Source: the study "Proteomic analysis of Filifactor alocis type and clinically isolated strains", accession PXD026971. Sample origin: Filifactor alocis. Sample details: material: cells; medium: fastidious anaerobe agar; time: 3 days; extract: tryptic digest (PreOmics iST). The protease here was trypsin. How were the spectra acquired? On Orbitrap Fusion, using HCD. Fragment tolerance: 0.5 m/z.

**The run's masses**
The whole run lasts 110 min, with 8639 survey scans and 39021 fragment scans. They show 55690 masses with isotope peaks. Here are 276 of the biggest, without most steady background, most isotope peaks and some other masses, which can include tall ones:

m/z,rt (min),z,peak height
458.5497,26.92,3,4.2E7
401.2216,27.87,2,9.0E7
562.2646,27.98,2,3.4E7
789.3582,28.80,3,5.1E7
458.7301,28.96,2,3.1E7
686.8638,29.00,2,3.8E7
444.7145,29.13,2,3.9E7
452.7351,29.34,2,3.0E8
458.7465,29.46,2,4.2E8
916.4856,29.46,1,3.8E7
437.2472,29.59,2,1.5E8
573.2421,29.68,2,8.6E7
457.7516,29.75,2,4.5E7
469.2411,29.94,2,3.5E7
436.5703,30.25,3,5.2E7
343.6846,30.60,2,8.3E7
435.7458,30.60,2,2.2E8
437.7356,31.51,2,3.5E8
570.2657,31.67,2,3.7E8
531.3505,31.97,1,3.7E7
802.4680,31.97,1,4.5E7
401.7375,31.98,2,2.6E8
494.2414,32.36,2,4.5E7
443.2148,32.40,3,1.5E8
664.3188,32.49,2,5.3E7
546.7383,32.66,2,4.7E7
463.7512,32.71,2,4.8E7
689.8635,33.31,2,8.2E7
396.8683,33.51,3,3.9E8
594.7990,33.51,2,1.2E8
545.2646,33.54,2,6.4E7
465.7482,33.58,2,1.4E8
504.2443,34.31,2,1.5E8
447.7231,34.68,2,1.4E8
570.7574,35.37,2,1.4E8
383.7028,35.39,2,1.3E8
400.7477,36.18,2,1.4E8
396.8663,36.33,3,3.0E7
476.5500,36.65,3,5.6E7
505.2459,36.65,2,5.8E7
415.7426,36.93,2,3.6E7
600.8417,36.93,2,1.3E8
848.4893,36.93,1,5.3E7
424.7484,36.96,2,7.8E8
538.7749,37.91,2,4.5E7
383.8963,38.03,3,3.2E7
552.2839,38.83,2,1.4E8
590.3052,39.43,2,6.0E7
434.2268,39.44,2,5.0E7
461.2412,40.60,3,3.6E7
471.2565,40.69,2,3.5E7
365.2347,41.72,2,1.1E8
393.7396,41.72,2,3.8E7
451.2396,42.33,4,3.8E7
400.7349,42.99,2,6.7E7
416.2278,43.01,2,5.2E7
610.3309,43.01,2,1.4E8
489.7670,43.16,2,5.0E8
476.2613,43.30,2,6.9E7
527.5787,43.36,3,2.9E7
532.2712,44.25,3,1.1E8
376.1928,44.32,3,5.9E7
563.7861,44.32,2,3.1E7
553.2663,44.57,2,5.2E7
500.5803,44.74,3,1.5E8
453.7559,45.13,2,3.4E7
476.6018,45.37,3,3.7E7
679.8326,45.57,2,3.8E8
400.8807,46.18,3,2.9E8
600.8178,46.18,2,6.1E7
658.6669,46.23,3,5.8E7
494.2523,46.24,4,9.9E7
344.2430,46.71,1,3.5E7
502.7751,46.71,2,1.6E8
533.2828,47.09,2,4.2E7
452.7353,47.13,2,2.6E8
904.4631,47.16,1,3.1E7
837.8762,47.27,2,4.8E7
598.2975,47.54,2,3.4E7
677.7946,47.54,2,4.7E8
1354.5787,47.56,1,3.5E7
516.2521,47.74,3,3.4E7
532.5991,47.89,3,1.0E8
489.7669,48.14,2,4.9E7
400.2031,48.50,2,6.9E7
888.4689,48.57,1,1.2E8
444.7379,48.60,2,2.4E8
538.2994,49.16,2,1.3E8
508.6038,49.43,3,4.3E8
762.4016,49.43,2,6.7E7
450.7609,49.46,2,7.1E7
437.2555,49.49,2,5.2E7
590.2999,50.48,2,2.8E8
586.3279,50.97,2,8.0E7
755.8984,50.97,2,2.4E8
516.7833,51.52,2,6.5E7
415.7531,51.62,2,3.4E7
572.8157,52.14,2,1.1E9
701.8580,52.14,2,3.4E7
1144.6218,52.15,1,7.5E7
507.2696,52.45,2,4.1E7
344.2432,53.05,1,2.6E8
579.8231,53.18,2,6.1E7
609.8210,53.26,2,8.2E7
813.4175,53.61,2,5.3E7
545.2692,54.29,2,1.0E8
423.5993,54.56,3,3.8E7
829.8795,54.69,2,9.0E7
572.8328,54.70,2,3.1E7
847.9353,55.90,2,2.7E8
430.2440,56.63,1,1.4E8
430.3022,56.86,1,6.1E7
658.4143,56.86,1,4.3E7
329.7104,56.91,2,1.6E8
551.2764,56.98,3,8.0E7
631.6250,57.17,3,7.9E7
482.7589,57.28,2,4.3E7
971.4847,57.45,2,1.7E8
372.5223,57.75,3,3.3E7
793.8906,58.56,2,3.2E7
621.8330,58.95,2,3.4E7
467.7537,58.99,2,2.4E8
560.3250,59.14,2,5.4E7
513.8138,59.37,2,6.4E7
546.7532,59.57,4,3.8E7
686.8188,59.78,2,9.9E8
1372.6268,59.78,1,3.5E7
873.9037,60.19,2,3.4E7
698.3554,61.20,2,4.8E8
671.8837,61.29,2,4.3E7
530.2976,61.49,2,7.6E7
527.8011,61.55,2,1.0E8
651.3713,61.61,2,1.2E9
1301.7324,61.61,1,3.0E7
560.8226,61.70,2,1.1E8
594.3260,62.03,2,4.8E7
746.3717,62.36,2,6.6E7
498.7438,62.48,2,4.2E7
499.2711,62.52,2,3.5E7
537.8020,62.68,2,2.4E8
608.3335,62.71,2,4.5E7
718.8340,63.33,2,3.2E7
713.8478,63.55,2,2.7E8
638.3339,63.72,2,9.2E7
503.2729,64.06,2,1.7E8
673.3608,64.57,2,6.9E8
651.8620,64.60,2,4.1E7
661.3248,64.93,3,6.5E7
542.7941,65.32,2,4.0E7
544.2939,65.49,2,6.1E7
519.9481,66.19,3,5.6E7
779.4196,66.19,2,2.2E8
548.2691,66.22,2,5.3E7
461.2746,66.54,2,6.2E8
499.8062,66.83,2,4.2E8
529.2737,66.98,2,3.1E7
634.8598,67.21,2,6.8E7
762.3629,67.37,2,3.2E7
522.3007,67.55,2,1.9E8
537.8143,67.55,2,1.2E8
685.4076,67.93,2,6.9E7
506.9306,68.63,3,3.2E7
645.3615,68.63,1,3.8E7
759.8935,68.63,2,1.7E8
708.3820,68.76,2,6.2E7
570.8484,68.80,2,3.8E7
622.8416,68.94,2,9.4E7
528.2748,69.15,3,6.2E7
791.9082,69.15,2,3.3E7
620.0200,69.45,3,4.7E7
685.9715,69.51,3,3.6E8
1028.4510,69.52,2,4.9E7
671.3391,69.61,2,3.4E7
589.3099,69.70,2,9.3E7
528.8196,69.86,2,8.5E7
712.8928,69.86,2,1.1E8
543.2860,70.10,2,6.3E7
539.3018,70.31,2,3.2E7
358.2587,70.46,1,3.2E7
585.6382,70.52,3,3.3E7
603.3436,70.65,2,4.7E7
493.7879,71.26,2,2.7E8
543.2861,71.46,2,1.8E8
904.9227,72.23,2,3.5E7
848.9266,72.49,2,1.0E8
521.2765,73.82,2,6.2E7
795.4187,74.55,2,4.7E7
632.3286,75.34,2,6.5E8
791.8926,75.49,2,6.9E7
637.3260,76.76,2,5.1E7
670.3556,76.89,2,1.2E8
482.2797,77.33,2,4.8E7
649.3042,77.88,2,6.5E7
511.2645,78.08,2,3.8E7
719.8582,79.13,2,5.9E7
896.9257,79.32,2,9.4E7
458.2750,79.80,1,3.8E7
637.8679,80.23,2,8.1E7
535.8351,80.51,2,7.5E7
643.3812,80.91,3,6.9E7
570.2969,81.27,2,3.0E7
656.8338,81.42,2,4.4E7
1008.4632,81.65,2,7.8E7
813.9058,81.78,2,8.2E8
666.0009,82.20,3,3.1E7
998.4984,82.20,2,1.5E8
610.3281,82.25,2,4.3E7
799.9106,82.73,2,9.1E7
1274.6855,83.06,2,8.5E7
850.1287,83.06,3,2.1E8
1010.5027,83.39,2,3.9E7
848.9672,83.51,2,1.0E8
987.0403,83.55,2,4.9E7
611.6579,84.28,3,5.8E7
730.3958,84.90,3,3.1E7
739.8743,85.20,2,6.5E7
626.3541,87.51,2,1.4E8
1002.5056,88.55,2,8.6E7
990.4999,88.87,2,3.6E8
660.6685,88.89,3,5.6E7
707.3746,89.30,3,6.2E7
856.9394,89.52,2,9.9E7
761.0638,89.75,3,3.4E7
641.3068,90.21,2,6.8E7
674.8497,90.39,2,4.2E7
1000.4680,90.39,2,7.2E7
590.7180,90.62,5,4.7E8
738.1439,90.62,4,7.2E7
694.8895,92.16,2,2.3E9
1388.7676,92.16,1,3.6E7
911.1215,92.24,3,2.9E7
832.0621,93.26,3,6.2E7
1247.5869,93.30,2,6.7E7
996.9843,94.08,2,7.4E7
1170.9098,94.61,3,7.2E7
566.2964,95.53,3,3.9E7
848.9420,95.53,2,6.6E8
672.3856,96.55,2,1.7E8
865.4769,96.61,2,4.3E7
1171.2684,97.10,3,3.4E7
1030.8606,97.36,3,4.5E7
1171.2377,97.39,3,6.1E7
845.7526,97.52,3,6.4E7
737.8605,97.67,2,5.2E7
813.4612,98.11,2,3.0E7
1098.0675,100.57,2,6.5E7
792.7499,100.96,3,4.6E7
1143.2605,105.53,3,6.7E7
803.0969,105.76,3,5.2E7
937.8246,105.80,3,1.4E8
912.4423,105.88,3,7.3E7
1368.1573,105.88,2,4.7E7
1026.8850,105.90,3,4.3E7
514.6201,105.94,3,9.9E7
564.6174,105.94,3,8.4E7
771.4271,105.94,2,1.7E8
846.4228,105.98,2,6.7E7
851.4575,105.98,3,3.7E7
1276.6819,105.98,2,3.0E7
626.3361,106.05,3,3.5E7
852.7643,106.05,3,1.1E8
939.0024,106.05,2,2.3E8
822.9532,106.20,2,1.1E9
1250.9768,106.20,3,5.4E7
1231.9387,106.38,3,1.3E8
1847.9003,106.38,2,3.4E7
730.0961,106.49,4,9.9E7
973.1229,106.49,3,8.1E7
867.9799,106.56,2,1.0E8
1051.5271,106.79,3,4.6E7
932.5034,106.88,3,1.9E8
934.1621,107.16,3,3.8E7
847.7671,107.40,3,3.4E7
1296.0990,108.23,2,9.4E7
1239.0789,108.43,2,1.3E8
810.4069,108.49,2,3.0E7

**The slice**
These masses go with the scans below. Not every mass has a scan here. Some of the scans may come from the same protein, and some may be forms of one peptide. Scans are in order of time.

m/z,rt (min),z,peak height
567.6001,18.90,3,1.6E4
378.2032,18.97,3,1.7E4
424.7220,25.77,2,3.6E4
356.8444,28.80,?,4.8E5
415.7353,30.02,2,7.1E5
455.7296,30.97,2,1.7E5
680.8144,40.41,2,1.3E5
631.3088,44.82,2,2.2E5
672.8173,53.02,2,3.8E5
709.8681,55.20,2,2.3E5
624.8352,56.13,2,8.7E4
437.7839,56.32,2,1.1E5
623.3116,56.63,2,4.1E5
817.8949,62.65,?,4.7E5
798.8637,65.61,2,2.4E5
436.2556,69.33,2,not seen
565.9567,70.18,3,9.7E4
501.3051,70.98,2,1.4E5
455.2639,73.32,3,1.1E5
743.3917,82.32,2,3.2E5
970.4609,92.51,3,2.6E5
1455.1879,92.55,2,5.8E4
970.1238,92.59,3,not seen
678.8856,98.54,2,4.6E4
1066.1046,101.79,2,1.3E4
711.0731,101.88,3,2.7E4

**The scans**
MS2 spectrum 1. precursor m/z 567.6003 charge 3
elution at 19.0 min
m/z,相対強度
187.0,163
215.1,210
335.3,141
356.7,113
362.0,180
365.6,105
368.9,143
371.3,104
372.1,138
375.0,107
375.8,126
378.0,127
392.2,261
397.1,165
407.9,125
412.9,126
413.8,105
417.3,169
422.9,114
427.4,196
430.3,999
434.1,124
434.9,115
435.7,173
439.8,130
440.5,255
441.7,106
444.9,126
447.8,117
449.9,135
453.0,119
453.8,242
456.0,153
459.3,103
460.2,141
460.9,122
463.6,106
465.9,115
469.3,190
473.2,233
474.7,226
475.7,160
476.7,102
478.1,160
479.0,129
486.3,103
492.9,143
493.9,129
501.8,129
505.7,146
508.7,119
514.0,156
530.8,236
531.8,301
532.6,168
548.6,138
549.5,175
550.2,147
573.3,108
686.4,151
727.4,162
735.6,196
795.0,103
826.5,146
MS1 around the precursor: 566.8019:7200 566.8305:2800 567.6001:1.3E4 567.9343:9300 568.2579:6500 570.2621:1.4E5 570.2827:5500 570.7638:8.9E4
Top hit: LTDNNETSVTNHNNK (speculative, 35%)
Explained peaks: b2 = 215.1; y3 = 375.0; y12++ = 686.4; y6 = 727.4; y7 = 826.5

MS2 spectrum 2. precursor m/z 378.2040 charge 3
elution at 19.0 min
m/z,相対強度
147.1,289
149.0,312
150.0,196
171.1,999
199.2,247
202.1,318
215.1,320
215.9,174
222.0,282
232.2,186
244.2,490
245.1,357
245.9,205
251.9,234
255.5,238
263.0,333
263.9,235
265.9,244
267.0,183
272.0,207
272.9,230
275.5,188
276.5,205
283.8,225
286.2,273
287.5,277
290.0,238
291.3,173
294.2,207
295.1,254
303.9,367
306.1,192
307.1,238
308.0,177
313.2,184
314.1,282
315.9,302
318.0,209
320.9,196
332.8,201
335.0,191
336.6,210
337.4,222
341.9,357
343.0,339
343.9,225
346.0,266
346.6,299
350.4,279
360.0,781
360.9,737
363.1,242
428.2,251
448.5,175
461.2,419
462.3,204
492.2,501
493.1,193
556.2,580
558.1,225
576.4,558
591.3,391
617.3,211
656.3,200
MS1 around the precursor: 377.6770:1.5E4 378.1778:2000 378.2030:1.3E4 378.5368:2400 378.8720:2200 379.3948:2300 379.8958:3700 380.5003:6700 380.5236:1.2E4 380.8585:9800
Top hit: unidentified

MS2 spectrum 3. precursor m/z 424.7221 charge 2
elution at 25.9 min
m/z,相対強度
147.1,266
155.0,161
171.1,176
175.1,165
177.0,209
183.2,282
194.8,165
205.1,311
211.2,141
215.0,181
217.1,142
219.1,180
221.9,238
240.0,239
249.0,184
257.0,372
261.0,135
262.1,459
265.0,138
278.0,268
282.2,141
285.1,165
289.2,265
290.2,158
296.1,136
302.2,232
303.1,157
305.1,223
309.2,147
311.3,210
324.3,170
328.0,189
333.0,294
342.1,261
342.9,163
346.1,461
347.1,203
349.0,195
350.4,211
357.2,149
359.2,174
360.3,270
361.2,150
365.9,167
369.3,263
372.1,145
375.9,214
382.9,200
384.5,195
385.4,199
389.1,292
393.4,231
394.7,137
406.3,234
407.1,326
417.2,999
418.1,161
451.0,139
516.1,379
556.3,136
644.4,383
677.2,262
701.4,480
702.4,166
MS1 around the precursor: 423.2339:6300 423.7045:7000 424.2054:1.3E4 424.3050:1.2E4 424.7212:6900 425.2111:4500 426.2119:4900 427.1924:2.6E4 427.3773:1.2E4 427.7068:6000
Top hit: FGGAVAGGGR (firm, 99%)
Explained peaks: y1 = 175.1; b2 = 205.1; b3 = 262.1; y3 = 289.2; y4 = 346.1; y5 = 417.2; y5 isotope = 418.1; y6 = 516.1; y8 = 644.4; y9 = 701.4; y9 isotope = 702.4

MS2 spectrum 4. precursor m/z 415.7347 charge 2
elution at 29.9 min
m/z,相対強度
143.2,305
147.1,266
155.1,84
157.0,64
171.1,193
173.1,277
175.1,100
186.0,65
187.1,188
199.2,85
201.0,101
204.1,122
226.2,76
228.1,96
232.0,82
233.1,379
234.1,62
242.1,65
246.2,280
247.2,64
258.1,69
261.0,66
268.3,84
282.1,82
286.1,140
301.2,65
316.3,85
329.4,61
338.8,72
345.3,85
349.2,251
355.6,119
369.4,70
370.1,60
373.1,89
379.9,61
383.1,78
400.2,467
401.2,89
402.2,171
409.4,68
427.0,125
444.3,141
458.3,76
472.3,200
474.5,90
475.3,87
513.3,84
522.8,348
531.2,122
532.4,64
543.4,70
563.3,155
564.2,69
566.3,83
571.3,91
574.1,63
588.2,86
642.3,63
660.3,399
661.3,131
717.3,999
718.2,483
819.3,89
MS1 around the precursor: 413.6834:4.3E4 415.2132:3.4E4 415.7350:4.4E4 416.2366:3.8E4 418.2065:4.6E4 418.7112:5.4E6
Top hit: IGEEGVVK (firm, 99%)
Explained peaks: a2 = 143.2; y1 = 147.1; b2 = 171.1; y2-H2O = 228.1; y2 = 246.2; b3-H2O = 282.1; y3 = 345.3; y4 = 402.2; a5 = 458.3; y5 = 531.2; y6-H2O = 642.3; y6 = 660.3; y6 isotope = 661.3; y7 = 717.3; y7 isotope = 718.2

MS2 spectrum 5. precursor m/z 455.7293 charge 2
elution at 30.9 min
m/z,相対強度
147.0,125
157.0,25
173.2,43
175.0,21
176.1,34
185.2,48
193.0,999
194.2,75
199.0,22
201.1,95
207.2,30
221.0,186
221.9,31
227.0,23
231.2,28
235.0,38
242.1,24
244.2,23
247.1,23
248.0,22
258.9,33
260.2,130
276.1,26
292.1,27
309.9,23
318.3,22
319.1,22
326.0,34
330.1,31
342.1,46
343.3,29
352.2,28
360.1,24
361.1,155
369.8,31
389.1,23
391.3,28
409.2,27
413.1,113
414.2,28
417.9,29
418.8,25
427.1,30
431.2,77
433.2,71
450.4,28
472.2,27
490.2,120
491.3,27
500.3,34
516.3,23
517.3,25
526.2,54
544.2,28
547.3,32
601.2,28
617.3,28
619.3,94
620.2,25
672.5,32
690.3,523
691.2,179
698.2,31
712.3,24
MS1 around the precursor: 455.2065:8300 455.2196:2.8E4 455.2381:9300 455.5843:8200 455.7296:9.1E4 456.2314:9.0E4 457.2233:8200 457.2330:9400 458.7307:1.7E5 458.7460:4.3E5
Top hit: GYAEETIK (firm, 99%)
Explained peaks: y1 = 147.0; a2 = 193.0; b2 = 221.0; y2-H2O = 242.1; y2 = 260.2; b3 = 292.1; y3 = 361.1; y4-H2O = 472.2; y4 = 490.2; y4 isotope = 491.3; y5 = 619.3; y5 isotope = 620.2; y6 = 690.3; y6 isotope = 691.2

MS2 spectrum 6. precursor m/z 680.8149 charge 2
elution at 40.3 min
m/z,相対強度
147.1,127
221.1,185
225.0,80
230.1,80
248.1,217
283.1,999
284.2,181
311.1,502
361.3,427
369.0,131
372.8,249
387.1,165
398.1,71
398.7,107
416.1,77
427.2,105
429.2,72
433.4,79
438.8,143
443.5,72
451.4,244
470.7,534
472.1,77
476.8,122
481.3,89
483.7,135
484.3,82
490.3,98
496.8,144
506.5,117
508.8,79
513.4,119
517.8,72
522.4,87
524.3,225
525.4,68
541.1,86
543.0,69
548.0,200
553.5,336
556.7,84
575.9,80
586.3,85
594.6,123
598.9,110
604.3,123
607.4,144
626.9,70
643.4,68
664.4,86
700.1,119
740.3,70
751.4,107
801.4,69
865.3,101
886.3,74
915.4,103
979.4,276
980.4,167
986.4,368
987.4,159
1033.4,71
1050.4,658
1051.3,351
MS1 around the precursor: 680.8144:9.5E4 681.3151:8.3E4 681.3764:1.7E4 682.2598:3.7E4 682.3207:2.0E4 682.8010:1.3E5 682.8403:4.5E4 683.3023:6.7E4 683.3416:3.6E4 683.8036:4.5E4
Top hit: FYANNM[Oxidation]NELTK (firm, 99%)
Explained peaks: y1 = 147.1; y2-H2O = 230.1; y2 = 248.1; a2 = 283.1; b2 = 311.1; y3 = 361.3; y7++ = 433.4; y4 or y8++ = 490.3; y5-H2O = 586.3; y5 = 604.3; y10++ = 607.4; b6-NH3 = 740.3; y6 = 751.4; y7 = 865.3; y8 = 979.4; y8 isotope = 980.4; y9-NH3 = 1033.4; y9 = 1050.4; y9 isotope = 1051.3

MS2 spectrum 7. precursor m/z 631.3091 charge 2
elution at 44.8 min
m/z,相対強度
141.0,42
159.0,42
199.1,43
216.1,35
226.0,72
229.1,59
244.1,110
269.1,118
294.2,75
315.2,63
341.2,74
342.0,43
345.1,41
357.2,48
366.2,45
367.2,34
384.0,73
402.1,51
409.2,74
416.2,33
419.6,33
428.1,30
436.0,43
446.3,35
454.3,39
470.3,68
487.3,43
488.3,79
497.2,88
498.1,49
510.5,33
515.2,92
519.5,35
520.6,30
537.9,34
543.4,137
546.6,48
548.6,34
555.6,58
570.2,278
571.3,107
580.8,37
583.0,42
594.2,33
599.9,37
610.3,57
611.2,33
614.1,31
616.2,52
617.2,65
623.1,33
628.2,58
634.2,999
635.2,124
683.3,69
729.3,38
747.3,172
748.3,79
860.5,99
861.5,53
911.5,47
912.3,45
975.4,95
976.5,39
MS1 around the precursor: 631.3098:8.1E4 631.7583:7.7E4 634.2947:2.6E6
Top hit: GTQDLLPQDM[Oxidation]K (firm, 99%)
Explained peaks: b2-H2O = 141.0; b2 = 159.0; b3-H2O = 269.1; y2 = 294.2; b4 = 402.1; y3 = 409.2; y8++ = 488.3; b5-H2O = 497.2; b5 = 515.2; y9-H2O++ = 543.4; b6-H2O = 610.3; y5-H2O = 616.2; y5-NH3 = 617.2; y5 = 634.2; y5 isotope = 635.2; y6-H2O = 729.3; y6 = 747.3; y6 isotope = 748.3; y7 = 860.5; y7 isotope = 861.5; y8 = 975.4; y8 isotope = 976.5

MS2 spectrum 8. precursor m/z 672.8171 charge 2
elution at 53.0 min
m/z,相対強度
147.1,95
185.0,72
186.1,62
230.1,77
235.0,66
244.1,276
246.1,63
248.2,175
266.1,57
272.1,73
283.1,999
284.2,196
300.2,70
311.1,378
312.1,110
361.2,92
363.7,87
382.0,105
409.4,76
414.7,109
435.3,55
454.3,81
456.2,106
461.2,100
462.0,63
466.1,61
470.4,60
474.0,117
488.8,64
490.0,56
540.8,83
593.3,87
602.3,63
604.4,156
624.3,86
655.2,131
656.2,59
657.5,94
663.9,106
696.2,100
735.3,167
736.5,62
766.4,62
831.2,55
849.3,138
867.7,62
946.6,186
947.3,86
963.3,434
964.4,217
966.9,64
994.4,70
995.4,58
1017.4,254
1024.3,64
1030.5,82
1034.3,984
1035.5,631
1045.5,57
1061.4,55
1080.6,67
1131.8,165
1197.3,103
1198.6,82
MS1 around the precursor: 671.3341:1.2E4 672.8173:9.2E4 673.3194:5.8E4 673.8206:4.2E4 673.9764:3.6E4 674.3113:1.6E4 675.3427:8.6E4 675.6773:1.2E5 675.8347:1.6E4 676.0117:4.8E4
Against scan 6, this peptide measures about 16.00 Da lighter. The peaks in common include scan 6's b2, y1, y2, y3 and y5. Moved by the same mass: scan 6's y6 to 735.3, y7 to 849.3, y8 to 963.3, y9 to 1034.3.
Top hit: FYANNMNELTK (firm, 99%)
Explained peaks: y1 = 147.1; y2-H2O = 230.1; y2 = 248.2; a2 = 283.1; b2 = 311.1; y3 = 361.2; b3 = 382.0; y5 = 604.4; prec-H2O++ = 663.9; y6 = 735.3; y7-H2O = 831.2; y7 = 849.3; y8 = 963.3; y8 isotope = 964.4; y9-NH3 = 1017.4; y9 = 1034.3; y9 isotope = 1035.5; b9-NH3 = 1080.6; y10 = 1197.3

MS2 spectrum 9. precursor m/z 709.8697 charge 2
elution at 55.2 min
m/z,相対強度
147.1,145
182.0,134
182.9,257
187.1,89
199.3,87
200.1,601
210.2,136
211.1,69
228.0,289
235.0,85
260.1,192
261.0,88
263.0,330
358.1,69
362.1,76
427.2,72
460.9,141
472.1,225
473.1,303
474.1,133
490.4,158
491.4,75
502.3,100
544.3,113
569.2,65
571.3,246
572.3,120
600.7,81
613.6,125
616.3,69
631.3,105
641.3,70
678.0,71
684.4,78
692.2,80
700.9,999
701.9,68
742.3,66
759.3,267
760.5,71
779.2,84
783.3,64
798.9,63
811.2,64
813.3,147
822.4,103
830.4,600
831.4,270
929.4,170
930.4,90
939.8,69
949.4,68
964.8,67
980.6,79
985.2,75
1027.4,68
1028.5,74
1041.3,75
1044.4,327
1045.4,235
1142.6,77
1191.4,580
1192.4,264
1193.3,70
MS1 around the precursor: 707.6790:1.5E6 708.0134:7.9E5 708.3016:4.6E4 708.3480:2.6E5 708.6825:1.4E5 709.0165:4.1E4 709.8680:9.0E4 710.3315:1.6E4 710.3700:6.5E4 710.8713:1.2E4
Top hit: QVFDVAQEQNIK (firm, 99%)
Explained peaks: y1 = 147.1; a2 = 200.1; b2-H2O = 210.2; b2 = 228.0; y2 = 260.1; b3-NH3 = 358.1; b4-H2O = 472.1; b4-NH3 = 473.1; b4-NH3 isotope = 474.1; y4 = 502.3; b5-H2O = 571.3; y5 = 631.3; prec-H2O++ = 700.9; y6-NH3 = 742.3; y6 = 759.3; y6 isotope = 760.5; y7-NH3 = 813.3; y7 = 830.4; y7 isotope = 831.4; y8 = 929.4; y8 isotope = 930.4; b9-NH3 = 1028.5; y9 = 1044.4; y10 = 1191.4; y10 isotope = 1192.4

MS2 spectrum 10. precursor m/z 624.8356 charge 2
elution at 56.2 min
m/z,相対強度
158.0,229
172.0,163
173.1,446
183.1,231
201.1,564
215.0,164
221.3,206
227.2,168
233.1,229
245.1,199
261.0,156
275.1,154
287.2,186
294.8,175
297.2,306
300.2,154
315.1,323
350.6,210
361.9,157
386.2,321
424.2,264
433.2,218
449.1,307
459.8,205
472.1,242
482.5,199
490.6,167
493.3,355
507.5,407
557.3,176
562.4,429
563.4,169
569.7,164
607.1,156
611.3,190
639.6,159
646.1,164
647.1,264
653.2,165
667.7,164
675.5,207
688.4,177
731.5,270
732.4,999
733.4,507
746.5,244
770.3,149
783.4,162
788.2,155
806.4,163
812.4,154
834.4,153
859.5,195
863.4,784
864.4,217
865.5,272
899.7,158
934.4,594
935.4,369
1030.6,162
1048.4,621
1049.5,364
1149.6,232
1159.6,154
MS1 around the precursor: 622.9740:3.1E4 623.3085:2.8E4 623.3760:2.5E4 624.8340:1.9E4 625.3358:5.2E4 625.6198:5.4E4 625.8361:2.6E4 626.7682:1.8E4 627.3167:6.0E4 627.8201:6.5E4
Top hit: VTNAMGLLSSQK (firm, 99%)
Explained peaks: a2 = 173.1; b2-H2O = 183.1; b2 = 201.1; y2 = 275.1; a3 = 287.2; b3-H2O = 297.2; b3 = 315.1; b4 = 386.2; y4 = 449.1; y5 = 562.4; y5 isotope = 563.4; y7 = 732.4; y7 isotope = 733.4; b8-NH3 = 783.4; y8 = 863.4; y8 isotope = 864.4; y9 = 934.4; y9 isotope = 935.4; y10 = 1048.4; y10 isotope = 1049.5; y11 = 1149.6

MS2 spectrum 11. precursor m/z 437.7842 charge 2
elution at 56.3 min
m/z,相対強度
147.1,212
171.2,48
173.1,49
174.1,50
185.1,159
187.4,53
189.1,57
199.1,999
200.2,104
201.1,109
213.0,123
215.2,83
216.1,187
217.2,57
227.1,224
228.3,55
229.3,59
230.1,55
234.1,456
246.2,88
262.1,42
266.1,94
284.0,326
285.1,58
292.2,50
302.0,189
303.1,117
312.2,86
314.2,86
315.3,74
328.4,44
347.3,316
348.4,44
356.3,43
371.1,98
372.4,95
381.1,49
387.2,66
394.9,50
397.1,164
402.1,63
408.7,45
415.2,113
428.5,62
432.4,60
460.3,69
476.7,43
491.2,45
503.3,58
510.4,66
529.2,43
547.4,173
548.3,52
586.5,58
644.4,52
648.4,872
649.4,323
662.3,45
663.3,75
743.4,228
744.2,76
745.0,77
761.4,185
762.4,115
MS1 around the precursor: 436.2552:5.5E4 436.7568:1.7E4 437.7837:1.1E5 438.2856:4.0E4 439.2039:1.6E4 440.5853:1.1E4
Top hit: LLTSIISK (firm, 99%)
Explained peaks: y1 = 147.1; a2 = 199.1; y2-H2O = 216.1; b2 = 227.1; y2 = 234.1; y3 = 347.3; a4 = 387.2; b4-H2O = 397.1; b4 = 415.2; y4 = 460.3; y5-H2O = 529.2; y5 = 547.4; y5 isotope = 548.3; y6 = 648.4; y6 isotope = 649.4; y7 = 761.4; y7 isotope = 762.4

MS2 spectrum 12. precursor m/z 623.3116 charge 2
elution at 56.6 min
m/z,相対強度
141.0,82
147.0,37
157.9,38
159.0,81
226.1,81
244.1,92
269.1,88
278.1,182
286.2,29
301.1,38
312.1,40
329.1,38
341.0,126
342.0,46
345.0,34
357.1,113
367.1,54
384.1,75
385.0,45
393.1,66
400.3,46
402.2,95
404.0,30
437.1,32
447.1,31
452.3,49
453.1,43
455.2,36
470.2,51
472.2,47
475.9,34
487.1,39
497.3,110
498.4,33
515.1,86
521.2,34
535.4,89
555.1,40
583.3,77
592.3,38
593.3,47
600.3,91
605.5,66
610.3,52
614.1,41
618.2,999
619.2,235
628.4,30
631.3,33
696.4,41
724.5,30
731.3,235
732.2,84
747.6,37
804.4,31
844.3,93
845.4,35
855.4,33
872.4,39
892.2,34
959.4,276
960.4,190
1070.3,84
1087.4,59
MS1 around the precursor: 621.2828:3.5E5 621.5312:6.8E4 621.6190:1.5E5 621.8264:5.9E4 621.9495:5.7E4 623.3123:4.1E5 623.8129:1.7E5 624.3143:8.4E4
Against scan 7, this peptide measures about 15.99 Da lighter. The peaks in common include that scan's b2, b4 and b5. Shifted by that mass: scan 7's y2 to 278.1, y3 to 393.1, y5 to 618.2, y6 to 731.3, y7 to 844.3.
Top hit: GTQDLLPQDMK (firm, 99%)
Explained peaks: b2-H2O = 141.0; y1 = 147.0; b2 = 159.0; b3-H2O = 269.1; y2 = 278.1; y6-H2O++ = 357.1; b4-H2O = 384.1; y3 = 393.1; b4 = 402.2; b5 = 515.1; y4 = 521.2; y9-H2O++ = 535.4; a6 or y5-H2O = 600.3; b6-H2O = 610.3; y5 = 618.2; y5 isotope = 619.2; y6 = 731.3; y6 isotope = 732.2; y7 = 844.3; y7 isotope = 845.4; y8 = 959.4; y8 isotope = 960.4; y9 = 1087.4

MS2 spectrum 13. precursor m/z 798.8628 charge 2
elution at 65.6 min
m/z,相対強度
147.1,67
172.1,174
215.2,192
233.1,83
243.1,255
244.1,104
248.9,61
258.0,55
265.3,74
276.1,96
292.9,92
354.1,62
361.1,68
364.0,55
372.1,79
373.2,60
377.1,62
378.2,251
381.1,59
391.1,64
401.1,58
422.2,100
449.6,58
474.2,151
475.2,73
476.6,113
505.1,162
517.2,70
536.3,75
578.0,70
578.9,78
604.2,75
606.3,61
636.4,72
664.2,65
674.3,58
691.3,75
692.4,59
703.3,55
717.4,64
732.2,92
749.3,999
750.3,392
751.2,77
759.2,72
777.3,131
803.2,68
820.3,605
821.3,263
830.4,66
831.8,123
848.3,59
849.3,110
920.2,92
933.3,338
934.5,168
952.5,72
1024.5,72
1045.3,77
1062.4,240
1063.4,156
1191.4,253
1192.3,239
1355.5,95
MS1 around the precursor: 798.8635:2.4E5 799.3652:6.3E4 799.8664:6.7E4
Top hit: GGGAYEELAPFNDEK (firm, 99%)
Explained peaks: y1 = 147.1; b3 = 172.1; a4 = 215.2; b4 = 243.1; y2-H2O = 258.0; y2 = 276.1; a5 = 378.2; y3 = 391.1; y4 = 505.1; b6-H2O = 517.2; b7 = 664.2; y6-NH3 = 732.2; y6 = 749.3; y6 isotope = 750.3; b8-H2O = 759.2; b8 = 777.3; y7-NH3 = 803.2; y7 = 820.3; y7 isotope = 821.3; b9-H2O = 830.4; b9 = 848.3; y8 = 933.3; y8 isotope = 934.5; y9-NH3 = 1045.3; y9 = 1062.4; y9 isotope = 1063.4; y10 = 1191.4; y10 isotope = 1192.3

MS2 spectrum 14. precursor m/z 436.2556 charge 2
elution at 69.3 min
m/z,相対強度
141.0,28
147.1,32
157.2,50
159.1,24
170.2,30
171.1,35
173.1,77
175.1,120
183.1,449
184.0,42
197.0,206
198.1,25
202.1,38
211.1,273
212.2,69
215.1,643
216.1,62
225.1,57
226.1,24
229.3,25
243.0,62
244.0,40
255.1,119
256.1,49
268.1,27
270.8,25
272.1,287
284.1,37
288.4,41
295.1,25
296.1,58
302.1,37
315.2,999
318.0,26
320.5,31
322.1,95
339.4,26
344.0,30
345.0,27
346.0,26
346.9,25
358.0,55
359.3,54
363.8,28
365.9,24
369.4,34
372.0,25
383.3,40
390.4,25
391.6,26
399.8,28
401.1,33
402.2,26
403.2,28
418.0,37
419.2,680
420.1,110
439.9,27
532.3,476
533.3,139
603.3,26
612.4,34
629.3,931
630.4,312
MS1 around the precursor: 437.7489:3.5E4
Top hit: ELPLFPR (good, 95%)
Explained peaks: y1 = 175.1; a2 = 215.1; b2-H2O = 225.1; y2-NH3 = 255.1; y2 = 272.1; y5++ = 315.2; b3-H2O = 322.1; y3 = 419.2; y3 isotope = 420.1; y4 = 532.3; y4 isotope = 533.3; y5 = 629.3; y5 isotope = 630.4

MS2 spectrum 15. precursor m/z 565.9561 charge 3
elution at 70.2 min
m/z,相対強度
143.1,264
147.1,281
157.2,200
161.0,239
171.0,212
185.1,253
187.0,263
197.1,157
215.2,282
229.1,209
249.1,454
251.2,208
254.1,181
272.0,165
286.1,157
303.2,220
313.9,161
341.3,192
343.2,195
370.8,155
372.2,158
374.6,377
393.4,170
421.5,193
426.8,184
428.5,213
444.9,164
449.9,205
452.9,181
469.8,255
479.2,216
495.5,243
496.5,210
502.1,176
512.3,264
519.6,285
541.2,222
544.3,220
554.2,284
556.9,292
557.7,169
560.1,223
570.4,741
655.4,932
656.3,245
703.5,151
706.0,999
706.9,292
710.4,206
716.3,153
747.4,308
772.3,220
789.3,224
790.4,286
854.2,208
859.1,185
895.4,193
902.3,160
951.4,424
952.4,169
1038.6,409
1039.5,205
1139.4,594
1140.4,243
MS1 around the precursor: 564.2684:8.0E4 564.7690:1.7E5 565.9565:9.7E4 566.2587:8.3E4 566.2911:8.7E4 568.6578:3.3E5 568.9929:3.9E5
Top hit: GDLTGITSGFTDLDRK (firm, 99%)
Explained peaks: y1 = 147.1; b3 = 286.1; y2 = 303.2; y6++ or y10-H2O+++ = 374.6; y9++ = 519.6; prec-H2O+++ = 560.1; y10++ = 570.4; y12++ = 655.4; y13++ = 706.0; y6 = 747.4; y8 = 951.4; y8 isotope = 952.4; y9 = 1038.6; y9 isotope = 1039.5; y10 = 1139.4; y10 isotope = 1140.4

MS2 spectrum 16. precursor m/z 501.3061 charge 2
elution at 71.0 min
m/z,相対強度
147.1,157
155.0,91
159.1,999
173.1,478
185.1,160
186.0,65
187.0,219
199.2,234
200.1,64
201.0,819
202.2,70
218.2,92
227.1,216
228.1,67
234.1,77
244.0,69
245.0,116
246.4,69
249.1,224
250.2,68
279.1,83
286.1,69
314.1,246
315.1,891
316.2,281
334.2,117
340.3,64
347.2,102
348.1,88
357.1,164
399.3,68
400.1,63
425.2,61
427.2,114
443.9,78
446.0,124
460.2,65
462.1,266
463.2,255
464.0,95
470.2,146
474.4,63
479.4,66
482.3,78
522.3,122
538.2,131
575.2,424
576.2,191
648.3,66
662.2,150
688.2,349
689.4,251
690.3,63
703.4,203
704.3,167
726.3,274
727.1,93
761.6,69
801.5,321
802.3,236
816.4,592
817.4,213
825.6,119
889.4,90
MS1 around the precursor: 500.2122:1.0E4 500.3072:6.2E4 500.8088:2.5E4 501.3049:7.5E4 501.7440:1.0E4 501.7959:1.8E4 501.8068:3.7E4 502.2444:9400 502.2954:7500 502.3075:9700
Top hit: AEIILFPAK (firm, 99%)
Explained peaks: y1 = 147.1; a2 = 173.1; b2 = 201.0; y2 = 218.2; a3 = 286.1; b3 = 314.1; y3 = 315.1; b4 = 427.2; y4 = 462.1; b5-H2O = 522.3; y5 = 575.2; y5 isotope = 576.2; y6 = 688.2; y7 = 801.5

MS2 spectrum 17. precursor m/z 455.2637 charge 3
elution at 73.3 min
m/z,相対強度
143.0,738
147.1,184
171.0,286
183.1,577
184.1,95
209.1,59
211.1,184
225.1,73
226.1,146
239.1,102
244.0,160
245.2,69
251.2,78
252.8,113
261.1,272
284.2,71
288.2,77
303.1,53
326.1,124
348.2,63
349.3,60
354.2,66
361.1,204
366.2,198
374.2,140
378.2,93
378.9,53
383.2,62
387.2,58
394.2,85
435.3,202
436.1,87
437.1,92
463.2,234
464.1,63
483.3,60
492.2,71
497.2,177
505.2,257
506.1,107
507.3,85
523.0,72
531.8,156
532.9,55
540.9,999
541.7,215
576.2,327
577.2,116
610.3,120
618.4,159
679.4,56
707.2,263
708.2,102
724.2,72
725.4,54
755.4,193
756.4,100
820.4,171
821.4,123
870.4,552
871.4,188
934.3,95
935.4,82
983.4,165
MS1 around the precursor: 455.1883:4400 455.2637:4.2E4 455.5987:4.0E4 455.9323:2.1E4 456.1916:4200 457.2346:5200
Top hit: GLIPIDHIMLNK (firm, 99%)
Explained peaks: a2 = 143.0; y1 = 147.1; b2 = 171.0; y2-NH3 = 244.0; y2 = 261.1; b3 = 284.2; y9+++ = 361.1; y3 = 374.2; y6++ = 378.2; y8-H2O++ = 483.3; y8++ = 492.2; y4 = 505.2; y4 isotope = 506.1; y9-H2O++ = 531.8; y9++ = 540.9; y5 = 618.4; y6 = 755.4; y6 isotope = 756.4; y7 = 870.4; y7 isotope = 871.4; y8 = 983.4

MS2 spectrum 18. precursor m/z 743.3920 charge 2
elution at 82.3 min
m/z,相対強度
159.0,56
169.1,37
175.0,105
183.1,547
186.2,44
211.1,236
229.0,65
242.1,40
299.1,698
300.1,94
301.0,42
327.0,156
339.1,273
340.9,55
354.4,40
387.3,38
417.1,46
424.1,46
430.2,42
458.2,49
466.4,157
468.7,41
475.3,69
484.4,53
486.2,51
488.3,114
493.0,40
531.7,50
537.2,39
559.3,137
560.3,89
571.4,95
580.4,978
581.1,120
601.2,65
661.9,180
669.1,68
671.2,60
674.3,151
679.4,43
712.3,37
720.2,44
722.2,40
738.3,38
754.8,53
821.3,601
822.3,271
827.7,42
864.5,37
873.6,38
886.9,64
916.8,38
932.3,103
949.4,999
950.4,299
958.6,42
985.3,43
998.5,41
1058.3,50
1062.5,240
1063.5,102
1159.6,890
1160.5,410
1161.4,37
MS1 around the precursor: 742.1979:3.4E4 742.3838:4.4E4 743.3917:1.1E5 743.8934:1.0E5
Top hit: YYPIQFDATLVR (firm, 99%)
Explained peaks: y1 = 175.0; a2 = 299.1; b2 = 327.0; y3 = 387.3; b3 = 424.1; y8-H2O++ = 466.4; y8++ = 475.3; y4 = 488.3; y9++ = 531.7; b4 = 537.2; y5 = 559.3; y10-H2O++ = 571.4; y10++ = 580.4; y11++ = 661.9; y6 = 674.3; y7 = 821.3; y7 isotope = 822.3; y8-NH3 = 932.3; y8 = 949.4; y8 isotope = 950.4; b8 = 998.5; y9 = 1062.5; y9 isotope = 1063.5; y10 = 1159.6; y10 isotope = 1160.5

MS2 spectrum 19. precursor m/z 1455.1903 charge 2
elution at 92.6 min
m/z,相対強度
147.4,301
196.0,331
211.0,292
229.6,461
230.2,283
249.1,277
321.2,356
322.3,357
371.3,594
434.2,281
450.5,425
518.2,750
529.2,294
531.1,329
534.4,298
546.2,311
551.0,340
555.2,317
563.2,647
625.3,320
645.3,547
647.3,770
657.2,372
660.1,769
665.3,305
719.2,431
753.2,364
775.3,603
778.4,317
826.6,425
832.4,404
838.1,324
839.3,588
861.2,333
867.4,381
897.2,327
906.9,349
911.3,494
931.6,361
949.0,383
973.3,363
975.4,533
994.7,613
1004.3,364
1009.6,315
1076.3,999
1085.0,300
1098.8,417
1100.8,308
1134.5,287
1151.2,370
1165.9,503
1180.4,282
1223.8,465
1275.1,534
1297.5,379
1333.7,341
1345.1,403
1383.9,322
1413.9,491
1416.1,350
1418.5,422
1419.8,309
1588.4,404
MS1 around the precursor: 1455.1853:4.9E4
Top hit: GYTQIETPMLENLDNLTNSEGGENLR at M+1 (good, 90%)
Explained peaks: b3 = 322.3; y4 = 531.1; b5-NH3 = 546.2; b5 = 563.2; y6 = 645.3; b7-H2O = 775.3; y8 = 861.2; y9 = 975.4; b9-NH3 = 1004.3; y10 = 1076.3; b10 = 1134.5; y13 = 1418.5

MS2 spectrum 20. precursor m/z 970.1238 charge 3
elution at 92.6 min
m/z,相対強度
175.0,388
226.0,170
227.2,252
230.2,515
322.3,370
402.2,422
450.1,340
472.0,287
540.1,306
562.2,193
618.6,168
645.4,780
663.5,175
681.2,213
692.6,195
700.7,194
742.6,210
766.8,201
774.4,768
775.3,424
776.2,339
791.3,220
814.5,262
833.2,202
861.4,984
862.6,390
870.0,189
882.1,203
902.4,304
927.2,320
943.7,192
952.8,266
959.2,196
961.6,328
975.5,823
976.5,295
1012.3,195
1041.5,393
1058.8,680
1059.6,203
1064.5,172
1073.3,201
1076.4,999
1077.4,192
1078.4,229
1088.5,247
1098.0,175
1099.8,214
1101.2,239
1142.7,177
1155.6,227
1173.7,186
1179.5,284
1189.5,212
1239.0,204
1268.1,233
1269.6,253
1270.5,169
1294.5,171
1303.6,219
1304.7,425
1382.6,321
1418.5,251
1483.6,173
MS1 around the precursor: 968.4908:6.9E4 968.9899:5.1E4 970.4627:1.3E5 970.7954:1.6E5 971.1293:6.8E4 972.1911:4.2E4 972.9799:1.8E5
Top hit: GYTQIETPMLENLDNLTNSEGGENLR (firm, 99%)
Explained peaks: y1 = 175.0; b3 = 322.3; y3 = 402.2; b4 = 450.1; y6 = 645.4; y14++ = 766.8; y7 = 774.4; y7 isotope = 775.3; y15-H2O++ = 814.5; y8 = 861.4; y8 isotope = 862.6; y9 = 975.5; y9 isotope = 976.5; y19++ = 1058.8; y10 = 1076.4; y10 isotope = 1077.4; y21++ = 1173.7; y11 or b22++ = 1189.5; y23++ = 1294.5; y12 = 1303.6; y13 = 1418.5

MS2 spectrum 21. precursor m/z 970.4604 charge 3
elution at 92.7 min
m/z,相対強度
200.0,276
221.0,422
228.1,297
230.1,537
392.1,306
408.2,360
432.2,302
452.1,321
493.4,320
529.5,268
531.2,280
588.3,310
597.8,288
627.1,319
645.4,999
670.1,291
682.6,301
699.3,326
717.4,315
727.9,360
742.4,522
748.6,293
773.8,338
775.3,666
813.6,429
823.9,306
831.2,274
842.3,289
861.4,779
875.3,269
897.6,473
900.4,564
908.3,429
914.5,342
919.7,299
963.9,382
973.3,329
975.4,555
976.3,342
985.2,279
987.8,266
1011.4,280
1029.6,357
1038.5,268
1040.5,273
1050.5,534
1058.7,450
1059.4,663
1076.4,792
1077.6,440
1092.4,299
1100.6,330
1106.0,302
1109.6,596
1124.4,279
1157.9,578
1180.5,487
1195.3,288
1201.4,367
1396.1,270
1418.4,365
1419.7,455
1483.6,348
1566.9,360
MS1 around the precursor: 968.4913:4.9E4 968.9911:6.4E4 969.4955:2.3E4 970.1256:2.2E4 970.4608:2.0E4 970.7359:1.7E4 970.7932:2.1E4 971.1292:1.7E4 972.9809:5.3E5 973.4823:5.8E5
Top hit: GYTQIETPMLENLDNLTNSEGGENLR at M+1 (fair, 80%); else GYTQIETPMLENLDN[Deamidated]LTNSEGGENLR (speculative, 5%)
The extra dalton could be deamidation or an isotope peak.
Explained peaks (top candidate): b2 = 221.0; y4 = 531.2; y5 = 588.3; y6 = 645.4; y15++ = 823.9; y8 = 861.4; y9 = 975.4; y9 isotope = 976.3; y19++ = 1058.7; y10 = 1076.4; y10 isotope = 1077.6; b22-H2O++ = 1180.5; y13 = 1418.4

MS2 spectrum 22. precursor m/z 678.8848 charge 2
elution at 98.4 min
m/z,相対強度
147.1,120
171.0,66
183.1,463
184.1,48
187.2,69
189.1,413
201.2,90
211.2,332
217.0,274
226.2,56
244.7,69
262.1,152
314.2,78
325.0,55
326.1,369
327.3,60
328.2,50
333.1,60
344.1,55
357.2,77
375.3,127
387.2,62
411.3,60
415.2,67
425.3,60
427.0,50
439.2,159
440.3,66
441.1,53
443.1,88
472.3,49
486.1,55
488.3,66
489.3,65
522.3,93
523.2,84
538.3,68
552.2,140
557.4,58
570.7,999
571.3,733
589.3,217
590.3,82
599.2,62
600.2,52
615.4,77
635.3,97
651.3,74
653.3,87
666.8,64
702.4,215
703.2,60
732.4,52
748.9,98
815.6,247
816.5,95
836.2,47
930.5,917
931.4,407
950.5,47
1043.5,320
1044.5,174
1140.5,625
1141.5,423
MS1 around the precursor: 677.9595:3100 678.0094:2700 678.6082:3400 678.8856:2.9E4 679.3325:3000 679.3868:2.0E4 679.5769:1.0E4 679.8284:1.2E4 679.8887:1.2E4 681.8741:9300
Top hit: SEPIDLITLLDK (firm, 99%)
Explained peaks: y1 = 147.1; a2 = 189.1; b2 = 217.0; y2 = 262.1; b3 = 314.2; y3-H2O = 357.2; y3 = 375.3; b4 = 427.0; y4 = 488.3; y9++ = 522.3; y10++ = 570.7; y5 = 589.3; y5 isotope = 590.3; y11++ = 635.3; y6 = 702.4; y6 isotope = 703.2; y7 = 815.6; y7 isotope = 816.5; y8 = 930.5; y8 isotope = 931.4; y9 = 1043.5; y9 isotope = 1044.5; y10 = 1140.5; y10 isotope = 1141.5

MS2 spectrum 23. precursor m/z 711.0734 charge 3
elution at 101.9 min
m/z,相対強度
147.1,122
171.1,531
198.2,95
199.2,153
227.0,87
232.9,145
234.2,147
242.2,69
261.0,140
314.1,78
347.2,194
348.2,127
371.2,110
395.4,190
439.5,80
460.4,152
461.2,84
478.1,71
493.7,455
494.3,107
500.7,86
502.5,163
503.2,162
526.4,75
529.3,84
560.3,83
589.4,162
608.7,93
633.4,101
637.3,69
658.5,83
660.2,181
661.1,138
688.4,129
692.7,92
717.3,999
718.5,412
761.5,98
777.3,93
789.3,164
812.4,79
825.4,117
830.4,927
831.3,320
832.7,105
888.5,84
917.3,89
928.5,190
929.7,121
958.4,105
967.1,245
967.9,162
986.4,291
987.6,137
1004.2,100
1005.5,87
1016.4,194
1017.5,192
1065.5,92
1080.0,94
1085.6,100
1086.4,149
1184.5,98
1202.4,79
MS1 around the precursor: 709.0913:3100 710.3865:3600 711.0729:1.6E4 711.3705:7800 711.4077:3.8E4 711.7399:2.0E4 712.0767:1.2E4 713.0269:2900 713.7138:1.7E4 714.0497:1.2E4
Top hit: VVPYSLQAEQSVLGSILLSK (firm, 99%)
Explained peaks: y1 = 147.1; a2 = 171.1; b2 = 199.2; y2 = 234.2; y3 = 347.2; y4 = 460.4; y12++ = 637.3; y7 = 717.3; y7 isotope = 718.5; y8-H2O = 812.4; y8 = 830.4; y8 isotope = 831.3; y18++ = 967.1; y10 or y19++ = 1016.4; b11 = 1202.4

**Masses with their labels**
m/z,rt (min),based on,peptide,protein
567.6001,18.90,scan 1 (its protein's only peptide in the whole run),LTDNNETSVTNHNNK (only a guess),"ThiF family protein (D6GQ87), if the peptide is right (rests on one peptide)"
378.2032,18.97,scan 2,not assigned,-
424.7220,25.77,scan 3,FGGAVAGGGR,hisS
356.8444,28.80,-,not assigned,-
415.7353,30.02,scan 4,IGEEGVVK,hisS
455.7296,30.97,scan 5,GYAEETIK,hisS
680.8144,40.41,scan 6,FYANNM[Oxidation]NELTK,hisS
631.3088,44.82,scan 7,GTQDLLPQDM[Oxidation]K,hisS
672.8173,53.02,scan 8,FYANNMNELTK,hisS
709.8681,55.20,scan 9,QVFDVAQEQNIK,dnaB
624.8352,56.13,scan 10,VTNAMGLLSSQK,dnaB
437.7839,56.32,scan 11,LLTSIISK,hisS
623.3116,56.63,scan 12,GTQDLLPQDMK,hisS
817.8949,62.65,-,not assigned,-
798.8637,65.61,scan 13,GGGAYEELAPFNDEK,xseA
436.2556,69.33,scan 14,ELPLFPR,xseA
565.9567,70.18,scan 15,GDLTGITSGFTDLDRK,dnaB
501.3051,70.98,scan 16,AEIILFPAK,xseA
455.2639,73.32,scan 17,GLIPIDHIMLNK,dnaB
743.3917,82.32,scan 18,YYPIQFDATLVR,hisS
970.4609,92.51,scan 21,GYTQIETPMLENLDNLTNSEGGENLR at M+1 (uncertain),hisS
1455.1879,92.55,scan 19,GYTQIETPMLENLDNLTNSEGGENLR at M+1,hisS
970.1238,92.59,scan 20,GYTQIETPMLENLDNLTNSEGGENLR,hisS
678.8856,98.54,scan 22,SEPIDLITLLDK,dnaB
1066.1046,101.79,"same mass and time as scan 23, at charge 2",VVPYSLQAEQSVLGSILLSK,dnaB
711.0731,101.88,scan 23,VVPYSLQAEQSVLGSILLSK,dnaB

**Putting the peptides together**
- Scans 3, 4, 5, 6, 7, 8, 11, 12, 18, 19, 20 and 21: 8 peptides of Histidine--tRNA ligase (hisS, D6GQL0). These scans cover residues 11-21, 38-63, 102-112, 208-215, 221-228, 251-270 and 287-296 of its 396 residues.
- Scans 9, 10, 15, 17, 22 and 23: 6 peptides of Replicative DNA helicase (dnaB, D6GU44). These scans cover residues 5-24, 58-69, 140-163, 175-190 and 270-281 of its 441 residues.
- Scans 13, 14 and 16: 3 peptides of Exodeoxyribonuclease 7 large subunit (xseA, D6GSF5). These scans cover residues 131-137, 164-172 and 203-217 of its 408 residues.